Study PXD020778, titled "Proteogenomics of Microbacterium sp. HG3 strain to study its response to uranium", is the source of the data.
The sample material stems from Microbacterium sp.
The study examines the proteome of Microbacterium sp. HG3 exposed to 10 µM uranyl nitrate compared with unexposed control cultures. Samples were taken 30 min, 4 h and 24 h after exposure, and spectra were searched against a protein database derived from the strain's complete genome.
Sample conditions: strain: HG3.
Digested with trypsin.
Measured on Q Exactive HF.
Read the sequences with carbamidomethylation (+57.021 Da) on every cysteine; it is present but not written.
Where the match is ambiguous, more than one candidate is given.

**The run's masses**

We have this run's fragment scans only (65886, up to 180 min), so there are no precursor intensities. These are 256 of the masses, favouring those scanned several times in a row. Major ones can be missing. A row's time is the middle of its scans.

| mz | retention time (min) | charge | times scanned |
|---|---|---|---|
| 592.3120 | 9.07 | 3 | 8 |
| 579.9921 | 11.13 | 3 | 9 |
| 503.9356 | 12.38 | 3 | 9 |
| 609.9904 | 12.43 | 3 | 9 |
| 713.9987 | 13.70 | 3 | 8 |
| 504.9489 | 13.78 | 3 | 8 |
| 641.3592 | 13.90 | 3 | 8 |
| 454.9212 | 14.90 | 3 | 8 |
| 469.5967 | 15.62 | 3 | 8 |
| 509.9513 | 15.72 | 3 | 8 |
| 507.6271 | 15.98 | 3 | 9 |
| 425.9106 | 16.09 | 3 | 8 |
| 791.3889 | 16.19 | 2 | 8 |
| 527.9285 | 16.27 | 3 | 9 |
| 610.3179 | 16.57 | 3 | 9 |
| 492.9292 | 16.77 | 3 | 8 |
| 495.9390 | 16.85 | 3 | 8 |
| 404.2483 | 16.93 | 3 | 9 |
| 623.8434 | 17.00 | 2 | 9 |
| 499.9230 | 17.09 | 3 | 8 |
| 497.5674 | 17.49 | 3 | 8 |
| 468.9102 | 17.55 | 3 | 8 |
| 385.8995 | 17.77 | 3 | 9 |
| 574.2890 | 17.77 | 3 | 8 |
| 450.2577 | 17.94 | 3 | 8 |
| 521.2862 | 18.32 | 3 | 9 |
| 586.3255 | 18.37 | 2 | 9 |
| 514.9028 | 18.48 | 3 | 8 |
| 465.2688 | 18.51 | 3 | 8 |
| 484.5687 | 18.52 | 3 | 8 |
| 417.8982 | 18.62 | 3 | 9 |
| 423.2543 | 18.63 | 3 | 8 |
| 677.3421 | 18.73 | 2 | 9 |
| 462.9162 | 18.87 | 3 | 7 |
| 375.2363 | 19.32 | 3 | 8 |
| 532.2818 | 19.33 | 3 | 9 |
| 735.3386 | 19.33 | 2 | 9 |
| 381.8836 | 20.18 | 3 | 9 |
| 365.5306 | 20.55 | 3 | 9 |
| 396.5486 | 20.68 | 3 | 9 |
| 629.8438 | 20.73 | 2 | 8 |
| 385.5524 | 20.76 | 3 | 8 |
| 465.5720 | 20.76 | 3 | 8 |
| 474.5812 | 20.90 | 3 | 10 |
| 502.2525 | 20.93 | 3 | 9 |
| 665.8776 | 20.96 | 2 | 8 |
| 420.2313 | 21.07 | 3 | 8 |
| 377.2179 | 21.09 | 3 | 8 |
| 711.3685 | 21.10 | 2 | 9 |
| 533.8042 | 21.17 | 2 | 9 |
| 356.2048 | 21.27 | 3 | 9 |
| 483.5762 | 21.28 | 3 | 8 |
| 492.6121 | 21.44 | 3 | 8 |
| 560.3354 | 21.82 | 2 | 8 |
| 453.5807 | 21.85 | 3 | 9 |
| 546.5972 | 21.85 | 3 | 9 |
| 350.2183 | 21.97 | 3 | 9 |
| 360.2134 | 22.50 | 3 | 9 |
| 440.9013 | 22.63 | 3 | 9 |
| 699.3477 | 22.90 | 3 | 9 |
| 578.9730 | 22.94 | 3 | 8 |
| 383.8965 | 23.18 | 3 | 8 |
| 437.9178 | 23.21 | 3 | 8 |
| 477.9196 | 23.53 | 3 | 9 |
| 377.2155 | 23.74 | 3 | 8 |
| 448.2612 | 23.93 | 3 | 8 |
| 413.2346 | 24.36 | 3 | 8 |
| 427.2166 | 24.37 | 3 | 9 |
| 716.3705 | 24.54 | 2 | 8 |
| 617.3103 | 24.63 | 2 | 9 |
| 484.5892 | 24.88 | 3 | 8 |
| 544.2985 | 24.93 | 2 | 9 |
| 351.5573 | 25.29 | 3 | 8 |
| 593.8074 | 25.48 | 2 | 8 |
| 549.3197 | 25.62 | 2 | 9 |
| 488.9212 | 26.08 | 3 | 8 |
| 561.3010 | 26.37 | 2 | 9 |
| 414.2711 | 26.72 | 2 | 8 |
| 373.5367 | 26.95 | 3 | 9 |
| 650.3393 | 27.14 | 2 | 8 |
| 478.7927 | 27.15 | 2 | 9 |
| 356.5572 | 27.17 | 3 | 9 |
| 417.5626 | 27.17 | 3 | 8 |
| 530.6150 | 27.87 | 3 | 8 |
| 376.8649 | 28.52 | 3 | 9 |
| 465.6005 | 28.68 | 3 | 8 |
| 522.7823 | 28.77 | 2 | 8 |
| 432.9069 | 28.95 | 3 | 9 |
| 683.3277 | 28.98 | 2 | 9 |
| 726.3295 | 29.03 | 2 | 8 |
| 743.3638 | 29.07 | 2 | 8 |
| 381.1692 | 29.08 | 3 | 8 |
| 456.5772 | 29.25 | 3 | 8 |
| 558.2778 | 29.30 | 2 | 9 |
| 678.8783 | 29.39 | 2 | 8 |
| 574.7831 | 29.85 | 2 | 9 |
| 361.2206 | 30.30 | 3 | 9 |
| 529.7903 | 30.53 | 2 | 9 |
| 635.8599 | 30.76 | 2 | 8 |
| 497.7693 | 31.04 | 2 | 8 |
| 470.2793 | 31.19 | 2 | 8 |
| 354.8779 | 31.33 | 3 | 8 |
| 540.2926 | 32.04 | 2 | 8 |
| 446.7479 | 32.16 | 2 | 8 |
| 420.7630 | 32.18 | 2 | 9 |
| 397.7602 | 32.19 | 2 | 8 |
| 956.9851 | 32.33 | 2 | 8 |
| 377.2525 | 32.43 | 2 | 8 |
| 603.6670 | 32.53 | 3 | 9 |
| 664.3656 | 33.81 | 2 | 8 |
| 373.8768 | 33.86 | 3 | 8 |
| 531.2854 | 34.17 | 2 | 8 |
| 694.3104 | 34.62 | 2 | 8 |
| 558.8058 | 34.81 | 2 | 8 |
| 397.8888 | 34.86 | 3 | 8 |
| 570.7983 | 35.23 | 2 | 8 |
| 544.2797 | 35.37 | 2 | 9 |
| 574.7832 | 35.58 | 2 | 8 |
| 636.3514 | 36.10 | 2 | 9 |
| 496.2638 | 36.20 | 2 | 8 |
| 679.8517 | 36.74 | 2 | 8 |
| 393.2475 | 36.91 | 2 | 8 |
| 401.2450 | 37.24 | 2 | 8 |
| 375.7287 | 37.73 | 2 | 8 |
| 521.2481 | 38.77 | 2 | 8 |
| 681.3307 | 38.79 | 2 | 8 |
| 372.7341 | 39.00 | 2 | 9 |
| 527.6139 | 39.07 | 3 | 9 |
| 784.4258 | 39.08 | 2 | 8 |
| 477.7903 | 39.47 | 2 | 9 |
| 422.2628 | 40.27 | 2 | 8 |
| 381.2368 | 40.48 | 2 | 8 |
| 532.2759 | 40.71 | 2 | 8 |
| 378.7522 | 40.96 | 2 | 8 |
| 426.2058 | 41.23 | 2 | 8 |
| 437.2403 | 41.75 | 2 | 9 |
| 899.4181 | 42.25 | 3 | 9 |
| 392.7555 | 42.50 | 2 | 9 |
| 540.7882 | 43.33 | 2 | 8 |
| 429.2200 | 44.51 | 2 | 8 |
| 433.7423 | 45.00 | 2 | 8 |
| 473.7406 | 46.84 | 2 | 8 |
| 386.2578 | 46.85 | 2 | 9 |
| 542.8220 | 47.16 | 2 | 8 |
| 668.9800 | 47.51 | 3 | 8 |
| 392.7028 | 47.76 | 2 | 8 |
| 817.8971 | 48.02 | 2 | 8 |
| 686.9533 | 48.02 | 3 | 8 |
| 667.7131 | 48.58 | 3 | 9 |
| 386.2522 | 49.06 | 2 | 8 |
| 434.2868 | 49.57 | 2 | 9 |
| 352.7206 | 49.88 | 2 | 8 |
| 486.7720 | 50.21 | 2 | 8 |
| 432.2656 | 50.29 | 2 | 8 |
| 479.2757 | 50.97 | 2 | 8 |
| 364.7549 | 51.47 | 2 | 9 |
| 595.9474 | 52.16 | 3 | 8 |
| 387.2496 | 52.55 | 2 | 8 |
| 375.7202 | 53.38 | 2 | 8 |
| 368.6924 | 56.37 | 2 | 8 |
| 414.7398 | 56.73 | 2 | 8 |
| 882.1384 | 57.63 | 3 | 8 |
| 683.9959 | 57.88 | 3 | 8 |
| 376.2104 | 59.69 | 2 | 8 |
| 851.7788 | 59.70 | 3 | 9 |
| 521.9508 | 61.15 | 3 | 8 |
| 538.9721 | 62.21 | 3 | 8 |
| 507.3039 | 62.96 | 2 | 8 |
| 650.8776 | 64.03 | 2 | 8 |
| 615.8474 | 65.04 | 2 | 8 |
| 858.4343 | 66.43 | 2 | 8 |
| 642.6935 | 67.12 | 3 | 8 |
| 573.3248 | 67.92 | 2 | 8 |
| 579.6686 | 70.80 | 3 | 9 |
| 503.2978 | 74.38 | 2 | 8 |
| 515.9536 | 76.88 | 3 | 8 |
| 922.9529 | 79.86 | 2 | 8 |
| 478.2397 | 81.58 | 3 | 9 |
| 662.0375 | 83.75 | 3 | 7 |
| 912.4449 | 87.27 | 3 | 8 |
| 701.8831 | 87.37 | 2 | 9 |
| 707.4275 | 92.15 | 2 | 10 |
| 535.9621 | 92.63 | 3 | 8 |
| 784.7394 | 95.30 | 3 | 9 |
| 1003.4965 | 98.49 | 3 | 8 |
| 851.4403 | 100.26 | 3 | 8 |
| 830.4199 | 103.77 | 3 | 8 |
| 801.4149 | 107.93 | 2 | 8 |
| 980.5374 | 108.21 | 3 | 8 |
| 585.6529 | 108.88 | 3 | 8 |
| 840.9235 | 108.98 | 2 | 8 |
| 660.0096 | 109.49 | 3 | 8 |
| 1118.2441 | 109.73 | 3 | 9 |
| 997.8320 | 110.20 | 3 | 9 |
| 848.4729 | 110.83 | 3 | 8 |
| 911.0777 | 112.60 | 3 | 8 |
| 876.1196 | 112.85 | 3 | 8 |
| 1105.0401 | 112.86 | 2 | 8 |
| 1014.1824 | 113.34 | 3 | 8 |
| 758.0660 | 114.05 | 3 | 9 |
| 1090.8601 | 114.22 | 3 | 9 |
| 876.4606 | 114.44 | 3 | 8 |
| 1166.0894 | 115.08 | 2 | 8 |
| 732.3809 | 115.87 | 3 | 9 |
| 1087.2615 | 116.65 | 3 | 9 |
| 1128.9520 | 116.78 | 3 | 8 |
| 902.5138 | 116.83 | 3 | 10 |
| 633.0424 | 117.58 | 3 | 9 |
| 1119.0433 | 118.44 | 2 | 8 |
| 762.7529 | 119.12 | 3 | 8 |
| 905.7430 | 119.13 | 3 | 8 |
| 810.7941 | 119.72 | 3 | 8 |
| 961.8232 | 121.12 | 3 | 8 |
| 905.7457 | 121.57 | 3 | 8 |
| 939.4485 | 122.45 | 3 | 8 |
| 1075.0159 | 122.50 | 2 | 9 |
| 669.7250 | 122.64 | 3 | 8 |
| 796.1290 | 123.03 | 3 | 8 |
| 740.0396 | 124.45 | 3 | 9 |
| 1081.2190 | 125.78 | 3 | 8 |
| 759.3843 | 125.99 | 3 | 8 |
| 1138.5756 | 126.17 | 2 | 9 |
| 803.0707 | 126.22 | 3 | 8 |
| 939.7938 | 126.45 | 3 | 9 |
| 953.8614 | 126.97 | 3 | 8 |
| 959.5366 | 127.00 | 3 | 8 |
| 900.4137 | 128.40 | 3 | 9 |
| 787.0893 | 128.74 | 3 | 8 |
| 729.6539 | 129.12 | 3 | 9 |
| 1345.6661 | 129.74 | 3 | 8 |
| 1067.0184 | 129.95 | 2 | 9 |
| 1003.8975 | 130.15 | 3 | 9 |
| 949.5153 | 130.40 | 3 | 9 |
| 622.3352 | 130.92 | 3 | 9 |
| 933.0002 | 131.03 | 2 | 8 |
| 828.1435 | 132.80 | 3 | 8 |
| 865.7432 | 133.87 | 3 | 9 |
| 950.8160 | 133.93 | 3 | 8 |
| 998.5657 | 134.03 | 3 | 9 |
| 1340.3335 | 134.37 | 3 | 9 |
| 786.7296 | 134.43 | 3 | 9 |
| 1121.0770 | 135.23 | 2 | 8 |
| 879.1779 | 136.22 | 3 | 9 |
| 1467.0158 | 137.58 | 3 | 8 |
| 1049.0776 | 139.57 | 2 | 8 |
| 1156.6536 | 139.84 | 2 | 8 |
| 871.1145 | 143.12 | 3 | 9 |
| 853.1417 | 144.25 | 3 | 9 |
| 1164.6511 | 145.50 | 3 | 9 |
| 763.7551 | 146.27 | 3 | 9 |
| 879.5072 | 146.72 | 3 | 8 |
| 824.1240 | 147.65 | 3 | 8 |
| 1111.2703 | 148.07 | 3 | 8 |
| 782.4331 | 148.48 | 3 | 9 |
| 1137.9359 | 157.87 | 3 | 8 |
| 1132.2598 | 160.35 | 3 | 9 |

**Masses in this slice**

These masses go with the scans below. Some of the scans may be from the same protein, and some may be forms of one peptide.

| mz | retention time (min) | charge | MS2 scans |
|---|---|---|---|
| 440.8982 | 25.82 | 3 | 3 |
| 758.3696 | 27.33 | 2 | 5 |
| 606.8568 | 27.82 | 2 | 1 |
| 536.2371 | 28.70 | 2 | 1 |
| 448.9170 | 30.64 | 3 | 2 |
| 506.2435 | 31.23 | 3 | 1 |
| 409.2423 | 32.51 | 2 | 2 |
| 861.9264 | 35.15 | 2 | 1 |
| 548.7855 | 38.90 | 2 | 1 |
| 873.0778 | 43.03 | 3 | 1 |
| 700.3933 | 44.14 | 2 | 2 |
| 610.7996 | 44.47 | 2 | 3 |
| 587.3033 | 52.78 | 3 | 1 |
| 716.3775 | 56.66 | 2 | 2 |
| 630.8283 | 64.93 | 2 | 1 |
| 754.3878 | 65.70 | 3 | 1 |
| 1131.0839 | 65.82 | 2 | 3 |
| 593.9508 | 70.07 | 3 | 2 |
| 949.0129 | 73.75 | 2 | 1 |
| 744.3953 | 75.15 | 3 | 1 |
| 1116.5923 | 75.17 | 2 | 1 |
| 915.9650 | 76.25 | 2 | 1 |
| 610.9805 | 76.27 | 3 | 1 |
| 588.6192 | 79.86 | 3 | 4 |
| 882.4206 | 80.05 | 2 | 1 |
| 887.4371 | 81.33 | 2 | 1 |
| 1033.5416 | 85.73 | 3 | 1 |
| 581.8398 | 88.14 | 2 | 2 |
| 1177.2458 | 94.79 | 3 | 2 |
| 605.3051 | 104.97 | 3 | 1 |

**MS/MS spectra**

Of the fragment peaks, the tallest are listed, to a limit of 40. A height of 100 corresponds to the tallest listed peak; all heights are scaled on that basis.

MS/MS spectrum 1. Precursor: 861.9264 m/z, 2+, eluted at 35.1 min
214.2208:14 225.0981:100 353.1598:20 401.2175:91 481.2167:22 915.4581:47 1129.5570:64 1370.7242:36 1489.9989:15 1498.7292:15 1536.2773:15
Interpretation: SHQQIVDAIASGDPER, 90%
Marked peaks: {"b2": 225.0981, "b3": 353.1598, "y3": 401.2175, "b4": 481.2167, "y9": 915.4581, "y11": 1129.5570}

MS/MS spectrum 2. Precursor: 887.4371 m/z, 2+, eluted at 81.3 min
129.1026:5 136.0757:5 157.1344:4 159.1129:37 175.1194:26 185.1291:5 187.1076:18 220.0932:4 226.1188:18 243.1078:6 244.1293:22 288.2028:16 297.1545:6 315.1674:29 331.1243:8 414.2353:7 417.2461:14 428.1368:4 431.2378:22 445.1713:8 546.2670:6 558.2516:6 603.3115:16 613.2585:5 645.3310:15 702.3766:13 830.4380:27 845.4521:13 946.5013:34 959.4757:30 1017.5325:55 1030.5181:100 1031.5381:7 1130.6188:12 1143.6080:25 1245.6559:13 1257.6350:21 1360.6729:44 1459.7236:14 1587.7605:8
Interpretation: SVSDQNIAEQVADELR, 99%
Marked peaks: {"int IA-CO": 157.1344, "a2": 159.1129, "y1": 175.1194, "int IA": 185.1291, "b2": 187.1076, "int QN": 243.1078, "y2": 288.2028, "int SDQ": 331.1243, "y3": 417.2461, "int SDQN": 445.1713, "y5": 603.3115, "b6-H2O": 613.2585, "y6": 702.3766, "y7": 830.4380, "y8": 959.4757, "y9": 1030.5181, "y10": 1143.6080, "y11": 1257.6350, "y14": 1587.7605}

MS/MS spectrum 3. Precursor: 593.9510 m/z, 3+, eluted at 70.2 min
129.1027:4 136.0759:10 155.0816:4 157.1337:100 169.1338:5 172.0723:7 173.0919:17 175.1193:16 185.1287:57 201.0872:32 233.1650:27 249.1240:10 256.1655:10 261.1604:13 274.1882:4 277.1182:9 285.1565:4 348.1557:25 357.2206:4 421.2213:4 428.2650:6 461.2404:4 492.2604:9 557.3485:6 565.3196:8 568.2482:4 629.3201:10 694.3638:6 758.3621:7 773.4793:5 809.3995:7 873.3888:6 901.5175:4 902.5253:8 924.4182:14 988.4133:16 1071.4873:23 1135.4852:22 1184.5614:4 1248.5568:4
Interpretation: ALAEFLFDDEHAM(ox)VR, 99%
Marked peaks: {"a2": 157.1337, "int AE-CO": 173.0919, "y1": 175.1193, "b2": 185.1287, "int AE": 201.0872, "int FL-CO": 233.1650, "int EF-CO": 249.1240, "b3": 256.1655, "int FL": 261.1604, "y2": 274.1882, "int EF": 277.1182, "int AEF": 348.1557, "y3": 421.2213, "y4-CH4SO": 428.2650, "int LAEF": 461.2404, "y4": 492.2604, "y5-CH4SO": 565.3196, "y9++": 568.2482, "y5": 629.3201, "y6-CH4SO": 694.3638, "y6": 758.3621, "y7": 873.3888, "y8-CH4SO": 924.4182, "y8": 988.4133, "y9-CH4SO": 1071.4873, "y9": 1135.4852}

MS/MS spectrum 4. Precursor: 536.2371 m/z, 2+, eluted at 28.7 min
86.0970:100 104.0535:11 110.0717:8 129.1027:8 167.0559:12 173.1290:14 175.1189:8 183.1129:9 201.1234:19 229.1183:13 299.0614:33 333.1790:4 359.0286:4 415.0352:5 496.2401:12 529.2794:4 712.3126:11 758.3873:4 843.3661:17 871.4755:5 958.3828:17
Interpretation: IDMSEYGEK, 99%
Marked peaks: {"Imm-L/I": 86.0970, "Imm-M": 104.0535, "y1-H2O": 129.1027, "a2": 201.1234, "b2": 229.1183, "y3": 333.1790, "y4": 496.2401, "y6": 712.3126, "y7": 843.3661, "y8": 958.3828}

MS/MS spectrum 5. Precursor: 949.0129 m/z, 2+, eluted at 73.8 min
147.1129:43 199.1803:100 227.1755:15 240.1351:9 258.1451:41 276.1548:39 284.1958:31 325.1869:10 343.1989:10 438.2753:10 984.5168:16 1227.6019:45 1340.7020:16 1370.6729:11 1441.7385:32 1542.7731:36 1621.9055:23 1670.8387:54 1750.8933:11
Interpretation: LIGATTLNEYREFIEK, 90%
Marked peaks: {"y1": 147.1129, "a2": 199.1803, "b2": 227.1755, "y2-H2O": 258.1451, "y2": 276.1548, "b3": 284.1958, "int IGAT": 343.1989, "b5-H2O": 438.2753, "y7": 984.5168, "y9": 1227.6019, "y10": 1340.7020, "y11": 1441.7385, "y12": 1542.7731, "y14": 1670.8387, "b15": 1750.8933}

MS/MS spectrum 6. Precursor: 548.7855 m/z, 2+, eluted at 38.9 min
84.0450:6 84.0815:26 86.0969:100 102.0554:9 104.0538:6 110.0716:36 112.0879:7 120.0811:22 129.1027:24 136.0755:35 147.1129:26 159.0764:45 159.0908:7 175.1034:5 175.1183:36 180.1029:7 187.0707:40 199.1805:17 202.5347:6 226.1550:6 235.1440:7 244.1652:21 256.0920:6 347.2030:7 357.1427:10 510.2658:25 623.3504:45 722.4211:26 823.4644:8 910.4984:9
Interpretation: DASTVLYATR, 99%
Marked peaks: {"Imm-L/I": 86.0969, "Imm-R-NH3": 112.0879, "Imm-Y": 136.0755, "a2": 159.0764, "y1": 175.1183, "b2": 187.0707, "b3-H2O": 256.0920, "y3": 347.2030, "b4-H2O": 357.1427, "y4": 510.2658, "y5": 623.3504, "y6": 722.4211, "y7": 823.4644, "y8": 910.4984}

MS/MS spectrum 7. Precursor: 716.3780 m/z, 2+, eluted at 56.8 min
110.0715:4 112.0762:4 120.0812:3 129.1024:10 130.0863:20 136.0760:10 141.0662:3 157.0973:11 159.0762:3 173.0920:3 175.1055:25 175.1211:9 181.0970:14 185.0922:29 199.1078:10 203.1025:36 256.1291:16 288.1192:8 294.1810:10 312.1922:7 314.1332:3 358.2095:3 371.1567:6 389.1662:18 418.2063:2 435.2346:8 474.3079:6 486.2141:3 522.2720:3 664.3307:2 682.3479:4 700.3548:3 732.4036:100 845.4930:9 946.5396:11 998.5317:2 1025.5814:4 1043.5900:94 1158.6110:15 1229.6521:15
Interpretation: TTADPTLPLSPYR, 99%
Marked peaks: {"Imm-Y": 136.0760, "int TA": 173.0920, "a2": 175.1055, "y1": 175.1211, "int PT-H2O": 181.0970, "b2-H2O": 185.0922, "int PT": 199.1078, "b2": 203.1025, "b3-H2O": 256.1291, "int TAD": 288.1192, "int PTL-H2O": 294.1810, "int PTL": 312.1922, "int DPT": 314.1332, "b4-H2O": 371.1567, "b4": 389.1662, "y3-NH3": 418.2063, "y3": 435.2346, "b5": 486.2141, "y4": 522.2720, "b7-H2O": 682.3479, "b7": 700.3548, "y6": 732.4036, "y7": 845.4930, "y8": 946.5396, "y9-H2O": 1025.5814, "y9": 1043.5900, "y10": 1158.6110, "y11": 1229.6521}

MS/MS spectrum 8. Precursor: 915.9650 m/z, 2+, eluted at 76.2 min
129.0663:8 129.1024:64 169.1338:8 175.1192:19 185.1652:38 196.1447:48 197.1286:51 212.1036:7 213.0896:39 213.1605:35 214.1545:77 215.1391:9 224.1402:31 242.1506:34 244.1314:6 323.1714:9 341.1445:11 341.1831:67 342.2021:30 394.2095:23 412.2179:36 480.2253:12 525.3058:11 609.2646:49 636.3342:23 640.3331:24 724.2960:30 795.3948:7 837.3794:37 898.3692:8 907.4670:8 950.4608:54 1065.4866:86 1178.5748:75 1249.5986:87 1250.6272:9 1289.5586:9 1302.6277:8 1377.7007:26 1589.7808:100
Interpretation: QLPDKAIDLIDESMSR, 99%
Marked peaks: {"y1": 175.1192, "a2": 214.1545, "b2-H2O": 224.1402, "b2": 242.1506, "int DK": 244.1314, "int PDK": 341.1831, "int IDL": 342.2021, "int PDKA": 412.2179, "y4": 480.2253, "int PDKAI": 525.3058, "y5": 609.2646, "b6-NH3": 636.3342, "int PDKAID": 640.3331, "y6": 724.2960, "y14++": 795.3948, "y7": 837.3794, "y8": 950.4608, "y9": 1065.4866, "y10": 1178.5748, "y11": 1249.5986, "y12": 1377.7007, "y14": 1589.7808}

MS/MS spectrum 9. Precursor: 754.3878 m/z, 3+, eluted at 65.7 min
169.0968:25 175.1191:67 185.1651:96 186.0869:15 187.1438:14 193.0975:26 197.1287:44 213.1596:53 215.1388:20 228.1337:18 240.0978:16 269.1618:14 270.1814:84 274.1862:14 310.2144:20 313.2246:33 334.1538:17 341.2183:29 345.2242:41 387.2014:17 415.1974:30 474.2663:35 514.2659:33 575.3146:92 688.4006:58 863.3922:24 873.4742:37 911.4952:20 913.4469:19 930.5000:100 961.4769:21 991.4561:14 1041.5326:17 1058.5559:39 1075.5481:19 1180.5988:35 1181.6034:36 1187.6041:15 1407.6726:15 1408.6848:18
Interpretation: LVGAPPGYVGYEQGGQLTEAVR, 99%
Marked peaks: {"int AP": 169.0968, "y1": 175.1191, "a2": 185.1651, "int QG": 186.0869, "int LT-CO": 187.1438, "int LT-H2O": 197.1287, "b2": 213.1596, "int LT": 215.1388, "int VGA": 228.1337, "b3": 270.1814, "y2": 274.1862, "a4": 313.2246, "b4": 341.2183, "y3": 345.2242, "int PPGY": 415.1974, "y4": 474.2663, "int PPGYV": 514.2659, "y5": 575.3146, "y6": 688.4006, "y8": 873.4742, "b10": 911.4952, "y9": 930.5000, "y10-NH3": 1041.5326, "y10": 1058.5559, "y11": 1187.6041, "y13": 1407.6726, "y13 isotope": 1408.6848}

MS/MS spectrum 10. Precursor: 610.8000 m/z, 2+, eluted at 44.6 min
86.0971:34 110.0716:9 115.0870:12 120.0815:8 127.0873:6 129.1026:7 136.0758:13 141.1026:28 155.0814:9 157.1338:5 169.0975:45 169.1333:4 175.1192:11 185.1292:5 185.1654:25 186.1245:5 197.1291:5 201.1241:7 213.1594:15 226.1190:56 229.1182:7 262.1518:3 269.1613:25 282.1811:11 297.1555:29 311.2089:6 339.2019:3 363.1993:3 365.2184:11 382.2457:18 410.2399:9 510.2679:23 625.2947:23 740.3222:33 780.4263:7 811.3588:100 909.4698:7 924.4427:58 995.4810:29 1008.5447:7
Interpretation: AGPALADDFTSR, 99%
Marked peaks: {"Imm-L/I": 86.0971, "Imm-F": 120.0815, "int GP-CO": 127.0873, "int PA-CO": 141.1026, "int GP": 155.0814, "int AL-CO": 157.1338, "int PA": 169.0975, "y1": 175.1192, "int AL": 185.1292, "b3": 226.1190, "y2": 262.1518, "a4": 269.1613, "int PAL": 282.1811, "b4": 297.1555, "int GPAL": 339.2019, "y3": 363.1993, "a5": 382.2457, "b5": 410.2399, "y4": 510.2679, "y5": 625.2947, "y6": 740.3222, "y7": 811.3588, "y8": 924.4427, "y9": 995.4810}

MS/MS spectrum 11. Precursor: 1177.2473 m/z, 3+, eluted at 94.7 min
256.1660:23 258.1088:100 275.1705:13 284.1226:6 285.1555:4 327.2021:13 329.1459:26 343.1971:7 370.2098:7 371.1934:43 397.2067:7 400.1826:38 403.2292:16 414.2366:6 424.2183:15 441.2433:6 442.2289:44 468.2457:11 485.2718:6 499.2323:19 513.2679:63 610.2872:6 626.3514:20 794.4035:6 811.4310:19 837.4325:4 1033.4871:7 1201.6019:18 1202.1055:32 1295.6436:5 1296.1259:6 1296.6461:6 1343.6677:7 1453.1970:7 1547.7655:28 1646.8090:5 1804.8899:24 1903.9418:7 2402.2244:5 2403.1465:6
Interpretation: DAAIAALNAEGMPSWQVGTVGFGPRPAGEFEQGAK, 90%
Marked peaks: {"int AAI": 256.1660, "b3": 258.1088, "y3": 275.1705, "int QVG": 285.1555, "int AAIA": 327.2021, "a4": 343.1971, "int AALN": 370.2098, "b4": 371.1934, "y4": 403.2292, "a5": 414.2366, "b5-H2O": 424.2183, "b5": 442.2289, "a6": 485.2718, "int PSWQ": 499.2323, "b6": 513.2679, "b7": 626.3514, "b9-NH3": 794.4035, "b9": 811.4310, "y10": 1033.4871, "y23++": 1201.6019, "y23++ isotope": 1202.1055, "y25++": 1295.6436, "y13": 1343.6677, "y15": 1547.7655, "y16": 1646.8090, "y18": 1804.8899, "y19": 1903.9418, "y23": 2402.2244}

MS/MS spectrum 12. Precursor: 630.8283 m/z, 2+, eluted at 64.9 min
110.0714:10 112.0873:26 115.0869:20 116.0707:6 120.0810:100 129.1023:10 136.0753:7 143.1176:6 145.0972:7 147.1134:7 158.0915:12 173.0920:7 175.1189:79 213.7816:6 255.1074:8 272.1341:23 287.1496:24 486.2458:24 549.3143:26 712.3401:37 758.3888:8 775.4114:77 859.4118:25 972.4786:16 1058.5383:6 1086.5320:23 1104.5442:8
Interpretation: (pyro)-QAFRPEFLNR, 99%
Marked peaks: {"Imm-R-NH3": 112.0873, "Imm-F": 120.0810, "y1-NH3": 158.0915, "y1": 175.1189, "y2-NH3": 272.1341, "b4": 486.2458, "y4": 549.3143, "b6": 712.3401, "y6-NH3": 758.3888, "y6": 775.4114, "b7": 859.4118, "a9": 1058.5383, "b9": 1086.5320}

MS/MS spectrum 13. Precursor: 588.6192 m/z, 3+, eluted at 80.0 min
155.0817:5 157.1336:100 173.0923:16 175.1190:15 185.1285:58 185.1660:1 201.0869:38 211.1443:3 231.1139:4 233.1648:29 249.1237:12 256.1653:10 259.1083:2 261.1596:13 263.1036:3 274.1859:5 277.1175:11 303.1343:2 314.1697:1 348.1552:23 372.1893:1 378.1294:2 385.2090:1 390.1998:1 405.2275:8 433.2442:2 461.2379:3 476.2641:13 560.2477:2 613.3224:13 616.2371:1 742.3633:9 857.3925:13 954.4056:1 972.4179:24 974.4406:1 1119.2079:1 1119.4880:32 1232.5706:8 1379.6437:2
Relative to scan 3, this peptide measures about 16.00 Da lighter. Recurring here: scan 3's b2, b3, y1 and y2. Moved by the same mass: that scan's y3 to 405.2275, y4 to 476.2641, y5 to 613.3224, y6 to 742.3633, y7 to 857.3925.
Interpretation: ALAEFLFDDEHAMVR, 99%
Marked peaks: {"a2": 157.1336, "int AE-CO": 173.0923, "y1": 175.1190, "b2": 185.1285, "int AE": 201.0869, "int MV": 231.1139, "int FL-CO": 233.1648, "int EF-CO": 249.1237, "b3": 256.1653, "int EF-H2O": 259.1083, "int FL": 261.1596, "int FD": 263.1036, "y2": 274.1859, "int EF": 277.1175, "int LAE": 314.1697, "int AEF": 348.1552, "int EFL-H2O": 372.1893, "int FDD": 378.1294, "b4": 385.2090, "int EFL": 390.1998, "y3": 405.2275, "int LAEF": 461.2379, "y4": 476.2641, "y9++": 560.2477, "y5": 613.3224, "y6": 742.3633, "y7": 857.3925, "y8-H2O": 954.4056, "y8": 972.4179, "y9": 1119.4880, "y10": 1232.5706, "y11": 1379.6437}

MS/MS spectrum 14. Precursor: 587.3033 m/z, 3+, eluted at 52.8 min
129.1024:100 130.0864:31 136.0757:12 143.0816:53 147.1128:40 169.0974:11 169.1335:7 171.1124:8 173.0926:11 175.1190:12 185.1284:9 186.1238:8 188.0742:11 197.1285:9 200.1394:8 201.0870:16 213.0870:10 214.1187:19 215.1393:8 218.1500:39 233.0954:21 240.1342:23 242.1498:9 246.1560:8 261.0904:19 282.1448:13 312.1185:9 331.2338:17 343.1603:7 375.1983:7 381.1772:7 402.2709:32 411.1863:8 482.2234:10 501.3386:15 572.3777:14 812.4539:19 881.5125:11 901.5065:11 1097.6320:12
Interpretation: MEIDSSPVEIDQLKR, 90%
Marked peaks: {"y1": 175.1190, "y3-NH3++": 200.1394, "a2": 233.0954, "b2": 261.0904, "y7": 901.5065, "y9": 1097.6320}

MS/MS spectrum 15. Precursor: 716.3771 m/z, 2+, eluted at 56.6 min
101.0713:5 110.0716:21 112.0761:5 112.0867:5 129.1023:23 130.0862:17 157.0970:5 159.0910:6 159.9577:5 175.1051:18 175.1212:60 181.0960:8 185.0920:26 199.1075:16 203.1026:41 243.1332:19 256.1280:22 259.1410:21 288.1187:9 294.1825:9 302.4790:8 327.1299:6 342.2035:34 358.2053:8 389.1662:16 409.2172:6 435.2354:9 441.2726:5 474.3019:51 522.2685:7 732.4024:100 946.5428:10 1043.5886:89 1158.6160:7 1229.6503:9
The same precursor as scan 7 and at about the same time. Recurring here: scan 7's y1, y3, y4, y6, y8, y9, y10 and y11.
Interpretation: TTADPTLPLSPYR, 99%
Marked peaks: {"Imm-R-NH3": 112.0867, "a2": 175.1051, "y1": 175.1212, "int PT-H2O": 181.0960, "b2-H2O": 185.0920, "int PT": 199.1075, "b2": 203.1026, "b3-H2O": 256.1280, "int TAD": 288.1187, "b4": 389.1662, "y3": 435.2354, "y4": 522.2685, "y6": 732.4024, "y8": 946.5428, "y9": 1043.5886, "y10": 1158.6160, "y11": 1229.6503}

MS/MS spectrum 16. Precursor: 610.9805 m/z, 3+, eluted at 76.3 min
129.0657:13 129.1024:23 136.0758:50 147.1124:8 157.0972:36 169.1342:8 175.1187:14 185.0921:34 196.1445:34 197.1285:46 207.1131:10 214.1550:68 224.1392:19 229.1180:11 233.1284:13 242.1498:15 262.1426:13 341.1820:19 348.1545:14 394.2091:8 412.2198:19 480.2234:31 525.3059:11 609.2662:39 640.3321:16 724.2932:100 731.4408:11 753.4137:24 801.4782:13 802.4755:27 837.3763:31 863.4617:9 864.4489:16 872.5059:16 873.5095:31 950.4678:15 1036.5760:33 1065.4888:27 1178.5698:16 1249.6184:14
Same neutral mass as scan 8, in a different charge state and at about the same time. The peaks in common include that scan's y4, y5, y6, y7, y8, y9, y10 and y11.
Interpretation: QLPDKAIDLIDESMSR, 99%
Marked peaks: {"y1": 175.1187, "a2": 214.1550, "b2-H2O": 224.1392, "int ID": 229.1180, "b2": 242.1498, "int PDK": 341.1820, "int PDKA": 412.2198, "y4": 480.2234, "int PDKAI": 525.3059, "y5": 609.2662, "int PDKAID": 640.3321, "y6": 724.2932, "y7": 837.3763, "b8-H2O": 863.4617, "b8-NH3": 864.4489, "y8": 950.4678, "y9": 1065.4888, "y10": 1178.5698, "y11": 1249.6184}

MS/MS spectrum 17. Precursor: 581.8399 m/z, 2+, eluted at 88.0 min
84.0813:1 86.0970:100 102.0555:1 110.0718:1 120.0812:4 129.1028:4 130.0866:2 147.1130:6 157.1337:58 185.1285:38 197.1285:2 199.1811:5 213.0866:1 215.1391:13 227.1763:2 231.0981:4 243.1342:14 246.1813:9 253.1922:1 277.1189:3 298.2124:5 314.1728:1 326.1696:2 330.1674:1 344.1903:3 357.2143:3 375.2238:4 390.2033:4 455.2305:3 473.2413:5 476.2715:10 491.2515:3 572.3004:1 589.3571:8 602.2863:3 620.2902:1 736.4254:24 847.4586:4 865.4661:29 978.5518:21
Interpretation: ALIEFLTEVK, 99%
Marked peaks: {"Imm-K-NH3": 84.0813, "Imm-L/I": 86.0970, "Imm-E": 102.0555, "Imm-F": 120.0812, "y1-H2O": 129.1028, "y1-NH3": 130.0866, "y1": 147.1130, "a2": 157.1337, "b2": 185.1285, "int LT-H2O": 197.1285, "int LI-CO": 199.1811, "int TE-H2O": 213.0866, "int LT": 215.1391, "int LI": 227.1763, "int TE": 231.0981, "int IE": 243.1342, "y2": 246.1813, "int EF": 277.1189, "b3": 298.2124, "int TEV": 330.1674, "y3-H2O": 357.2143, "y3": 375.2238, "int IEF": 390.2033, "y4": 476.2715, "int EFLT": 491.2515, "y5": 589.3571, "y6": 736.4254, "y7-H2O": 847.4586, "y7": 865.4661, "y8": 978.5518}

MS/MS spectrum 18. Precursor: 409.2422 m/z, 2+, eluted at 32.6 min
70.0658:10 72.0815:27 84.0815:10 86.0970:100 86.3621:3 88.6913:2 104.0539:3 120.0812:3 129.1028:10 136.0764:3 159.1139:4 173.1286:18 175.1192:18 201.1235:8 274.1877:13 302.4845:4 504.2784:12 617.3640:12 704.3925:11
Interpretation: LSLTEVR, 98%
Marked peaks: {"Imm-V": 72.0815, "Imm-L/I": 86.0970, "a2": 173.1286, "y1": 175.1192, "b2": 201.1235, "y2": 274.1877, "y4": 504.2784, "y5": 617.3640, "y6": 704.3925}

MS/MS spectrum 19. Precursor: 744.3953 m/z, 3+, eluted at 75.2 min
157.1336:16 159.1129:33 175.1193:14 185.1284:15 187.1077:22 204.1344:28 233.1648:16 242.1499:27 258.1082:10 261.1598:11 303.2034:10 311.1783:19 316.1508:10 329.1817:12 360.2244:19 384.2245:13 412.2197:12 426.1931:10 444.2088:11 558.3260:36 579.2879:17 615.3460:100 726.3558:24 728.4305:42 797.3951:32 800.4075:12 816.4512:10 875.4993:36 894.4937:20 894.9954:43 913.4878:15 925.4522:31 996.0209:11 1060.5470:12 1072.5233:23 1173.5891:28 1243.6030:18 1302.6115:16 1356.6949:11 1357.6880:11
Interpretation: AGISDPGRPTGSFLFLGPTGVGK, 90%
Marked peaks: {"y2-NH3": 187.1077, "y2": 204.1344, "int FL-CO": 233.1648, "b3": 242.1499, "int FL": 261.1598, "y3": 303.2034, "b4": 329.1817, "y4": 360.2244, "int PTGVG": 412.2197, "b5": 444.2088, "y6": 558.3260, "y7": 615.3460, "y8": 728.4305, "b16-NH3++": 800.4075, "y9": 875.4993, "y18++": 894.4937, "b13": 1243.6030, "b14": 1356.6949, "b14 isotope": 1357.6880}
Another precursor seems to contribute: SVETFQAFGFAER (2+, m/z 744.86): y1 175.1193, b3 316.1508, y5 579.2879, y6 726.3558, y7 797.3951, y8 925.4522, y9 1072.5233, y11 1302.6115

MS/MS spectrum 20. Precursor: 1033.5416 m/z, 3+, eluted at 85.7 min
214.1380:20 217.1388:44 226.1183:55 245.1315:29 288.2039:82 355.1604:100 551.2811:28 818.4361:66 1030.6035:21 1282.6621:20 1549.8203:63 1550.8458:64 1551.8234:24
Interpretation: MLGTPQEPVPATEPVPGIHDLVGVTGTDLR as its M+2 isotope, 60% / something else, 40%
Marked peaks: {"a2": 217.1388, "int PQ": 226.1183, "b2": 245.1315, "y2": 288.2039, "int PQE": 355.1604, "int PQEPV": 551.2811, "y8": 818.4361, "y10": 1030.6035, "y12": 1282.6621, "y15": 1549.8203}

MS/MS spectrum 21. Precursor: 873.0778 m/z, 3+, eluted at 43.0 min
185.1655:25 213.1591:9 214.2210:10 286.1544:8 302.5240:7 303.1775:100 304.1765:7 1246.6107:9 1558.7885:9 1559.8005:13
Interpretation: LVDELSDRGFNVGGVHGDM(ox)GQDQR, 60% / something else, 40%
Marked peaks: {"a2": 185.1655, "b2": 213.1591, "y2-NH3": 286.1544, "y2": 303.1775, "b11": 1246.6107, "b15": 1558.7885, "b15 isotope": 1559.8005}

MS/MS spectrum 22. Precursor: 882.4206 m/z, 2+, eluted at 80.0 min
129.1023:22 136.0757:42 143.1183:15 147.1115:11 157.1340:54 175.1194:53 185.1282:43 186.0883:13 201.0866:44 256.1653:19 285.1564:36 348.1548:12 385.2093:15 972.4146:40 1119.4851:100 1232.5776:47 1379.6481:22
Same neutral mass as scan 13, at another charge and at about the same time. Shared peaks include that scan's b2, b3, b4, y1, y8, y9, y10 and y11.
Interpretation: ALAEFLFDDEHAMVR, 90%
Marked peaks: {"a2": 157.1340, "y1": 175.1194, "b2": 185.1282, "int AE": 201.0866, "b3": 256.1653, "int AEF": 348.1548, "b4": 385.2093, "y8": 972.4146, "y9": 1119.4851, "y10": 1232.5776, "y11": 1379.6481}

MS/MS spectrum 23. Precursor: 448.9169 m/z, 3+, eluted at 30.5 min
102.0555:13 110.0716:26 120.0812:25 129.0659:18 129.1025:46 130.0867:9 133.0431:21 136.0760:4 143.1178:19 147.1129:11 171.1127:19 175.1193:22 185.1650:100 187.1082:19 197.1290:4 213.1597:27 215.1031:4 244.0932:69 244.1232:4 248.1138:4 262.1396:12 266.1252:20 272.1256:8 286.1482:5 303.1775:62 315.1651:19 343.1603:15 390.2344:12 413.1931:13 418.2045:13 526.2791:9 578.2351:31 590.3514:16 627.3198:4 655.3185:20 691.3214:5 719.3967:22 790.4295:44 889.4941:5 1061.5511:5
Interpretation: IVAGDVAESLKDK, 99%
Marked peaks: {"Imm-E": 102.0555, "y1-H2O": 129.1025, "y1-NH3": 130.0867, "y1": 147.1129, "a2": 185.1650, "y3-NH3++": 187.1082, "b2": 213.1597, "int AGD": 244.0932, "y2": 262.1396, "int GDV": 272.1256, "int VAGD": 343.1603, "y3": 390.2344, "y5": 590.3514, "y6": 719.3967, "y7": 790.4295, "y8": 889.4941, "y10": 1061.5511}
Another precursor seems to contribute: GAHFIELCDQR (3+, m/z 449.22): b2 129.0659, y1 175.1193, b3 266.1252, y2 303.1775, b4 413.1931, y3 418.2045, b5 526.2791, y4 578.2351, b6 655.3185, y5 691.3214

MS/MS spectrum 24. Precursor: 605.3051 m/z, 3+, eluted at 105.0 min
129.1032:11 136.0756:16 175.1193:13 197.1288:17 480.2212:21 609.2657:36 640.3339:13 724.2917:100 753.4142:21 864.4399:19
Compared with scan 8, this peptide measures about 17.02 Da lighter. Recurring here: that scan's y1, y4, y5 and y6.
Interpretation: (pyro)-QLPDKAIDLIDESMSR, 90%
Marked peaks: {"y1": 175.1193, "a2": 197.1288, "y4": 480.2212, "y5": 609.2657, "y6": 724.2917, "b8": 864.4399}

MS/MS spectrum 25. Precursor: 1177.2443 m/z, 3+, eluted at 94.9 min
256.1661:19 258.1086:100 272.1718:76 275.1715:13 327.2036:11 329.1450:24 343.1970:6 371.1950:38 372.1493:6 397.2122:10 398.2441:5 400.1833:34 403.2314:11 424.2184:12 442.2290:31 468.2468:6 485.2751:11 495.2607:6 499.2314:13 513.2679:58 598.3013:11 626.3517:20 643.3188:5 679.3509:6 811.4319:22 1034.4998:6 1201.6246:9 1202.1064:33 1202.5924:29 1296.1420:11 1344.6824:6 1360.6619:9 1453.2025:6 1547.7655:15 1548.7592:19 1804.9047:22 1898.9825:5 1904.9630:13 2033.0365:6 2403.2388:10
Same precursor as scan 11 and at about the same time. The peaks in common include that scan's b5, b6, b7, b9, y3, y4, y15 and y18.
Interpretation: DAAIAALNAEGMPSWQVGTVGFGPRPAGEFEQGAK, 90%
Marked peaks: {"int AAI": 256.1661, "b3": 258.1086, "y3": 275.1715, "int AAIA": 327.2036, "a4": 343.1970, "b4": 371.1950, "int NAEG": 372.1493, "y4": 403.2314, "b5-H2O": 424.2184, "b5": 442.2290, "a6": 485.2751, "b6-H2O": 495.2607, "int PSWQ": 499.2314, "b6": 513.2679, "int PSWQV": 598.3013, "b7": 626.3517, "b9": 811.4319, "y15": 1547.7655, "y15 isotope": 1548.7592, "y18": 1804.9047}

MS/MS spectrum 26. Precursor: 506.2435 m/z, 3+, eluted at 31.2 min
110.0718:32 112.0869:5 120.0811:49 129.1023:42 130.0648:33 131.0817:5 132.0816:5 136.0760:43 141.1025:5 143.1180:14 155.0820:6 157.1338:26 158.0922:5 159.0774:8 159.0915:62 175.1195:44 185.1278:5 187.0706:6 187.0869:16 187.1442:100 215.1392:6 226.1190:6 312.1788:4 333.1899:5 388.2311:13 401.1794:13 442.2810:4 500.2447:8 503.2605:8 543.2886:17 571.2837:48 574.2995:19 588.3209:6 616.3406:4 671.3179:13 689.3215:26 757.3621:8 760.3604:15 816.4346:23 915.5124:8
Interpretation: RDEVAWADAN(deam)NVR, 98%
Marked peaks: {"Imm-R-NH3": 112.0869, "y1-NH3": 158.0922, "Imm-W": 159.0915, "y1": 175.1195, "y3": 388.2311, "b3": 401.1794, "b4": 500.2447, "y4": 503.2605, "a5": 543.2886, "b5": 571.2837, "y5": 574.2995, "y6-H2O": 671.3179, "y6": 689.3215, "b6": 757.3621, "y7": 760.3604}

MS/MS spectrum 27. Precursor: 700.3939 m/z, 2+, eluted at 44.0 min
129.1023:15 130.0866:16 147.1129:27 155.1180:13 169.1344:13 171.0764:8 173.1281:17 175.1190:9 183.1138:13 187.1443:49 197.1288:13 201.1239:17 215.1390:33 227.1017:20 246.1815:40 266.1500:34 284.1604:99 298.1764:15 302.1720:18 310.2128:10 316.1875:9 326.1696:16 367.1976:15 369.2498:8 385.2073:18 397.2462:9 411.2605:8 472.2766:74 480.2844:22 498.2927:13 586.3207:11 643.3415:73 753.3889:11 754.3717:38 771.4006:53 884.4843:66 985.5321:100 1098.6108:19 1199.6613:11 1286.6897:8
Interpretation: LSTLTLQGNPEVK, 99%
Marked peaks: {"y1-H2O": 129.1023, "y1-NH3": 130.0866, "y1": 147.1129, "a2": 173.1281, "b2-H2O": 183.1138, "int TL-CO": 187.1443, "int TL-H2O": 197.1288, "b2": 201.1239, "int TL": 215.1390, "int PE": 227.1017, "y2": 246.1815, "b3-H2O": 284.1604, "int TLT-H2O": 298.1764, "b3": 302.1720, "int TLT": 316.1875, "int PEV": 326.1696, "b4-H2O": 397.2462, "y4": 472.2766, "b5-H2O": 498.2927, "y5": 586.3207, "y6": 643.3415, "y7-H2O": 753.3889, "y7-NH3": 754.3717, "y7": 771.4006, "y8": 884.4843, "y9": 985.5321, "y10": 1098.6108, "y11": 1199.6613, "y12": 1286.6897}

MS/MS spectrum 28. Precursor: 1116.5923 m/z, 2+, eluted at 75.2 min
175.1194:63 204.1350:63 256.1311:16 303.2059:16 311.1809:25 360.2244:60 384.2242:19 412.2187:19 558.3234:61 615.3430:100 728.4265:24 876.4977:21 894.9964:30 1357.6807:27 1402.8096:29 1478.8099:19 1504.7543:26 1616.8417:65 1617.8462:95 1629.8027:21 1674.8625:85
Interpretation: unidentified

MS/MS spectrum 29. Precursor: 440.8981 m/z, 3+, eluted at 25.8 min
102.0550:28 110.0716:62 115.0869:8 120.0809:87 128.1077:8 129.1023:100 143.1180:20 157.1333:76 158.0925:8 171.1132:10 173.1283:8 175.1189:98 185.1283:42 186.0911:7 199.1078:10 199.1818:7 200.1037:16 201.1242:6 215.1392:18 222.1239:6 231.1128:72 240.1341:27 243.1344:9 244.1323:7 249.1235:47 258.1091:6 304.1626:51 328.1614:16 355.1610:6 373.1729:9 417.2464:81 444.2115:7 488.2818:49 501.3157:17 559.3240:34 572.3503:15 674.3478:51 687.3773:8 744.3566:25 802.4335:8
Interpretation: EFIEKDAALER, 99%
Marked peaks: {"a1": 102.0550, "Imm-F": 120.0809, "int AL-CO": 157.1333, "y1-NH3": 158.0925, "y1": 175.1189, "int AL": 185.1283, "int IE-CO": 215.1392, "int IE": 243.1344, "a2": 249.1235, "int DAA": 258.1091, "y2": 304.1626, "b6-NH3++": 373.1729, "y3": 417.2464, "b8-NH3++": 444.2115, "y4": 488.2818, "y5": 559.3240, "y6": 674.3478, "b6-H2O": 744.3566, "y7": 802.4335}

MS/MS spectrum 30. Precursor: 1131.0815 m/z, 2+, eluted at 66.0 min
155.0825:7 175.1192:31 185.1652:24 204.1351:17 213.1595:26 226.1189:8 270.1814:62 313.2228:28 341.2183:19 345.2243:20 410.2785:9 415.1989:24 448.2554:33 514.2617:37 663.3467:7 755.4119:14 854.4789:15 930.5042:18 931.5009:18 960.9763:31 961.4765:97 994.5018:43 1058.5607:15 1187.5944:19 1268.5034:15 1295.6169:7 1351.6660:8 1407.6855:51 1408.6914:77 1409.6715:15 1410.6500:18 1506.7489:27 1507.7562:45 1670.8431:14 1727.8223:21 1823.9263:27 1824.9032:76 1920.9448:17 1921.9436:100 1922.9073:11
Same neutral mass as scan 9, in a different charge state and at about the same time. Recurring here: that scan's b3, b4, y1, y3, y9, y10, y11 and y13.
Interpretation: LVGAPPGYVGYEQGGQLTEAVR, 99%
Marked peaks: {"y1": 175.1192, "a2": 185.1652, "b2": 213.1595, "int GAP": 226.1189, "b3": 270.1814, "a4": 313.2228, "b4": 341.2183, "y3": 345.2243, "int PPGY": 415.1989, "b8": 755.4119, "b9": 854.4789, "y9": 930.5042, "y9 isotope": 931.5009, "y18++": 960.9763, "y10": 1058.5607, "y11": 1187.5944, "y13": 1407.6855, "y13 isotope": 1408.6914, "y14": 1506.7489, "y14 isotope": 1507.7562, "y18": 1920.9448}

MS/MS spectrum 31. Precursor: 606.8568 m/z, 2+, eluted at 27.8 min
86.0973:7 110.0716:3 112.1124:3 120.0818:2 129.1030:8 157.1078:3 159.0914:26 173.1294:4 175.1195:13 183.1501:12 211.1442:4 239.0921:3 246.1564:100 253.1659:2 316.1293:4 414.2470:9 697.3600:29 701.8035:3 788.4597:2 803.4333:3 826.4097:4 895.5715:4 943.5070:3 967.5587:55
Interpretation: RLTLAVTPDAR, 90%
Marked peaks: {"Imm-L/I": 86.0973, "y1-H2O": 157.1078, "y1": 175.1195, "y2": 246.1564, "b2-NH3": 253.1659, "y9": 943.5070, "b9": 967.5587}

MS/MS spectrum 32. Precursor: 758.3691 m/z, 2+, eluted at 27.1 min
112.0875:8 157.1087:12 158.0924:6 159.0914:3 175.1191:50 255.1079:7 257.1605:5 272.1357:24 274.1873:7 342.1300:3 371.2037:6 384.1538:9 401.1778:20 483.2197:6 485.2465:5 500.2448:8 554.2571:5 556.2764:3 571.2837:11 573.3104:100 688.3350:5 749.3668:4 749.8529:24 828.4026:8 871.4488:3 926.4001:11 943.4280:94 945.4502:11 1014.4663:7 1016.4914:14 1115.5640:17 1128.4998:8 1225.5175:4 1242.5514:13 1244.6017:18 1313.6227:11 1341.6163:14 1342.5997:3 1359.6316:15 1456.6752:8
Against scan 26, this peptide measures about 0.99 Da lighter. Shared peaks include that scan's b3, b4, b5 and y1. Moved by the same mass: scan 26's y5 to 573.3104, y6 to 688.3350.
Interpretation: RDEVAWADANNVR, 99%
Marked peaks: {"Imm-R-NH3": 112.0875, "y1-H2O": 157.1087, "y1-NH3": 158.0924, "Imm-W": 159.0914, "y1": 175.1191, "b2-NH3": 255.1079, "y2-NH3": 257.1605, "b2": 272.1357, "y2": 274.1873, "y3-NH3": 371.2037, "b3-NH3": 384.1538, "b3": 401.1778, "b4-NH3": 483.2197, "y4-NH3": 485.2465, "b4": 500.2448, "b5-NH3": 554.2571, "b5": 571.2837, "y5": 573.3104, "y6": 688.3350, "p-H2O++": 749.3668, "p-NH3++": 749.8529, "b7": 828.4026, "b8-NH3": 926.4001, "b8": 943.4280, "y8": 945.4502, "b9": 1014.4663, "y9": 1016.4914, "y10": 1115.5640, "b10": 1128.4998, "b11-NH3": 1225.5175, "b11": 1242.5514, "y11": 1244.6017, "a12": 1313.6227, "b12": 1341.6163, "y12-NH3": 1342.5997, "y12": 1359.6316}

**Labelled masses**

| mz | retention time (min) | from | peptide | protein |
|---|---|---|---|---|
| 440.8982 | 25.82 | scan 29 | EFIEKDAALER | AAA domain-containing protein (A0AAD3ZYJ2) |
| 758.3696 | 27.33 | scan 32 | RDEVAWADANNVR | - |
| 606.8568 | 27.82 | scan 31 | RLTLAVTPDAR | AAA domain-containing protein (A0AAD3ZYJ2) |
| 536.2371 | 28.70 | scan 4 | IDMSEYGEK | AAA domain-containing protein (A0AAD3ZYJ2) |
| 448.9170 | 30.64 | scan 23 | IVAGDVAESLKDK | AAA domain-containing protein (A0AAD3ZYJ2) |
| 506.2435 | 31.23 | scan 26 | RDEVAWADAN(deam)NVR | - |
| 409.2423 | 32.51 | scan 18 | LSLTEVR | coaA |
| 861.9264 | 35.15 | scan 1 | SHQQIVDAIASGDPER | GntR family transcriptional regulator (A0ACD4B6S4) |
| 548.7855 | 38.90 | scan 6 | DASTVLYATR | - |
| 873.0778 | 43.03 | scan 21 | LVDELSDRGFNVGGVHGDM(ox)GQDQR (uncertain) | - |
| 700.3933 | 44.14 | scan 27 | LSTLTLQGNPEVK | - |
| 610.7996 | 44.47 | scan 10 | AGPALADDFTSR | - |
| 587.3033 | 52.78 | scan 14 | MEIDSSPVEIDQLKR | AAA domain-containing protein (A0AAD3ZYJ2) |
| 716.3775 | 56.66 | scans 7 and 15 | TTADPTLPLSPYR | coaA |
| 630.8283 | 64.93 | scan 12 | (pyro)-QAFRPEFLNR | AAA domain-containing protein (A0AAD3ZYJ2) |
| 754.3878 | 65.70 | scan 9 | LVGAPPGYVGYEQGGQLTEAVR | AAA domain-containing protein (A0AAD3ZYJ2) |
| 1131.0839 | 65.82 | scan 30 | LVGAPPGYVGYEQGGQLTEAVR | AAA domain-containing protein (A0AAD3ZYJ2) |
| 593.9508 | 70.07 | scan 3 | ALAEFLFDDEHAM(ox)VR | AAA domain-containing protein (A0AAD3ZYJ2) |
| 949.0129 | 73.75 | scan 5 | LIGATTLNEYREFIEK | AAA domain-containing protein (A0AAD3ZYJ2) |
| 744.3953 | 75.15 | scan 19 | AGISDPGRPTGSFLFLGPTGVGK | AAA domain-containing protein (A0AAD3ZYJ2) |
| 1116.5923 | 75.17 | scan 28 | not assigned | - |
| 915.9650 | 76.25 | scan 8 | QLPDKAIDLIDESMSR | AAA domain-containing protein (A0AAD3ZYJ2) |
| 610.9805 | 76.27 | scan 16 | QLPDKAIDLIDESMSR | AAA domain-containing protein (A0AAD3ZYJ2) |
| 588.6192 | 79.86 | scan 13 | ALAEFLFDDEHAMVR | AAA domain-containing protein (A0AAD3ZYJ2) |
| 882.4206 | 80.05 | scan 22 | ALAEFLFDDEHAMVR | AAA domain-containing protein (A0AAD3ZYJ2) |
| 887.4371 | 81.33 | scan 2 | SVSDQNIAEQVADELR | GntR family transcriptional regulator (A0ACD4B6S4) |
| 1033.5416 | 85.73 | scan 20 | MLGTPQEPVPATEPVPGIHDLVGVTGTDLR as its M+2 isotope (uncertain) | - |
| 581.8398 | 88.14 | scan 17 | ALIEFLTEVK | coaA |
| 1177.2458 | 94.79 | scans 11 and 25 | DAAIAALNAEGMPSWQVGTVGFGPRPAGEFEQGAK | - |
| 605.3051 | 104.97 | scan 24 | (pyro)-QLPDKAIDLIDESMSR | AAA domain-containing protein (A0AAD3ZYJ2) |

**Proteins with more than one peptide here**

- Scans 1 and 2: 2 peptides of GntR family transcriptional regulator (NMQ05_00865, A0ACD4B6S4, Microbacterium maritypicum). These scans cover residues 3-18 and 180-195 of its 216 residues.
- Scans 3, 4, 5, 8, 9, 12, 13, 14, 16, 19, 22, 23, 24, 29, 30 and 31: 11 peptides of AAA domain-containing protein (F6W70_00990, A0AAD3ZYJ2, Microbacterium maritypicum). These scans cover residues 79-91, 166-187, 241-256, 259-273, 448-470, 476-499, 505-526, 604-613 and 647-657 of its 735 residues.
- Scans 7, 15, 17 and 18: 3 peptides of Type I pantothenate kinase (coaA, A0ACD4B8N1, Microbacterium maritypicum). These scans cover residues 5-17, 50-56 and 159-168 of its 317 residues.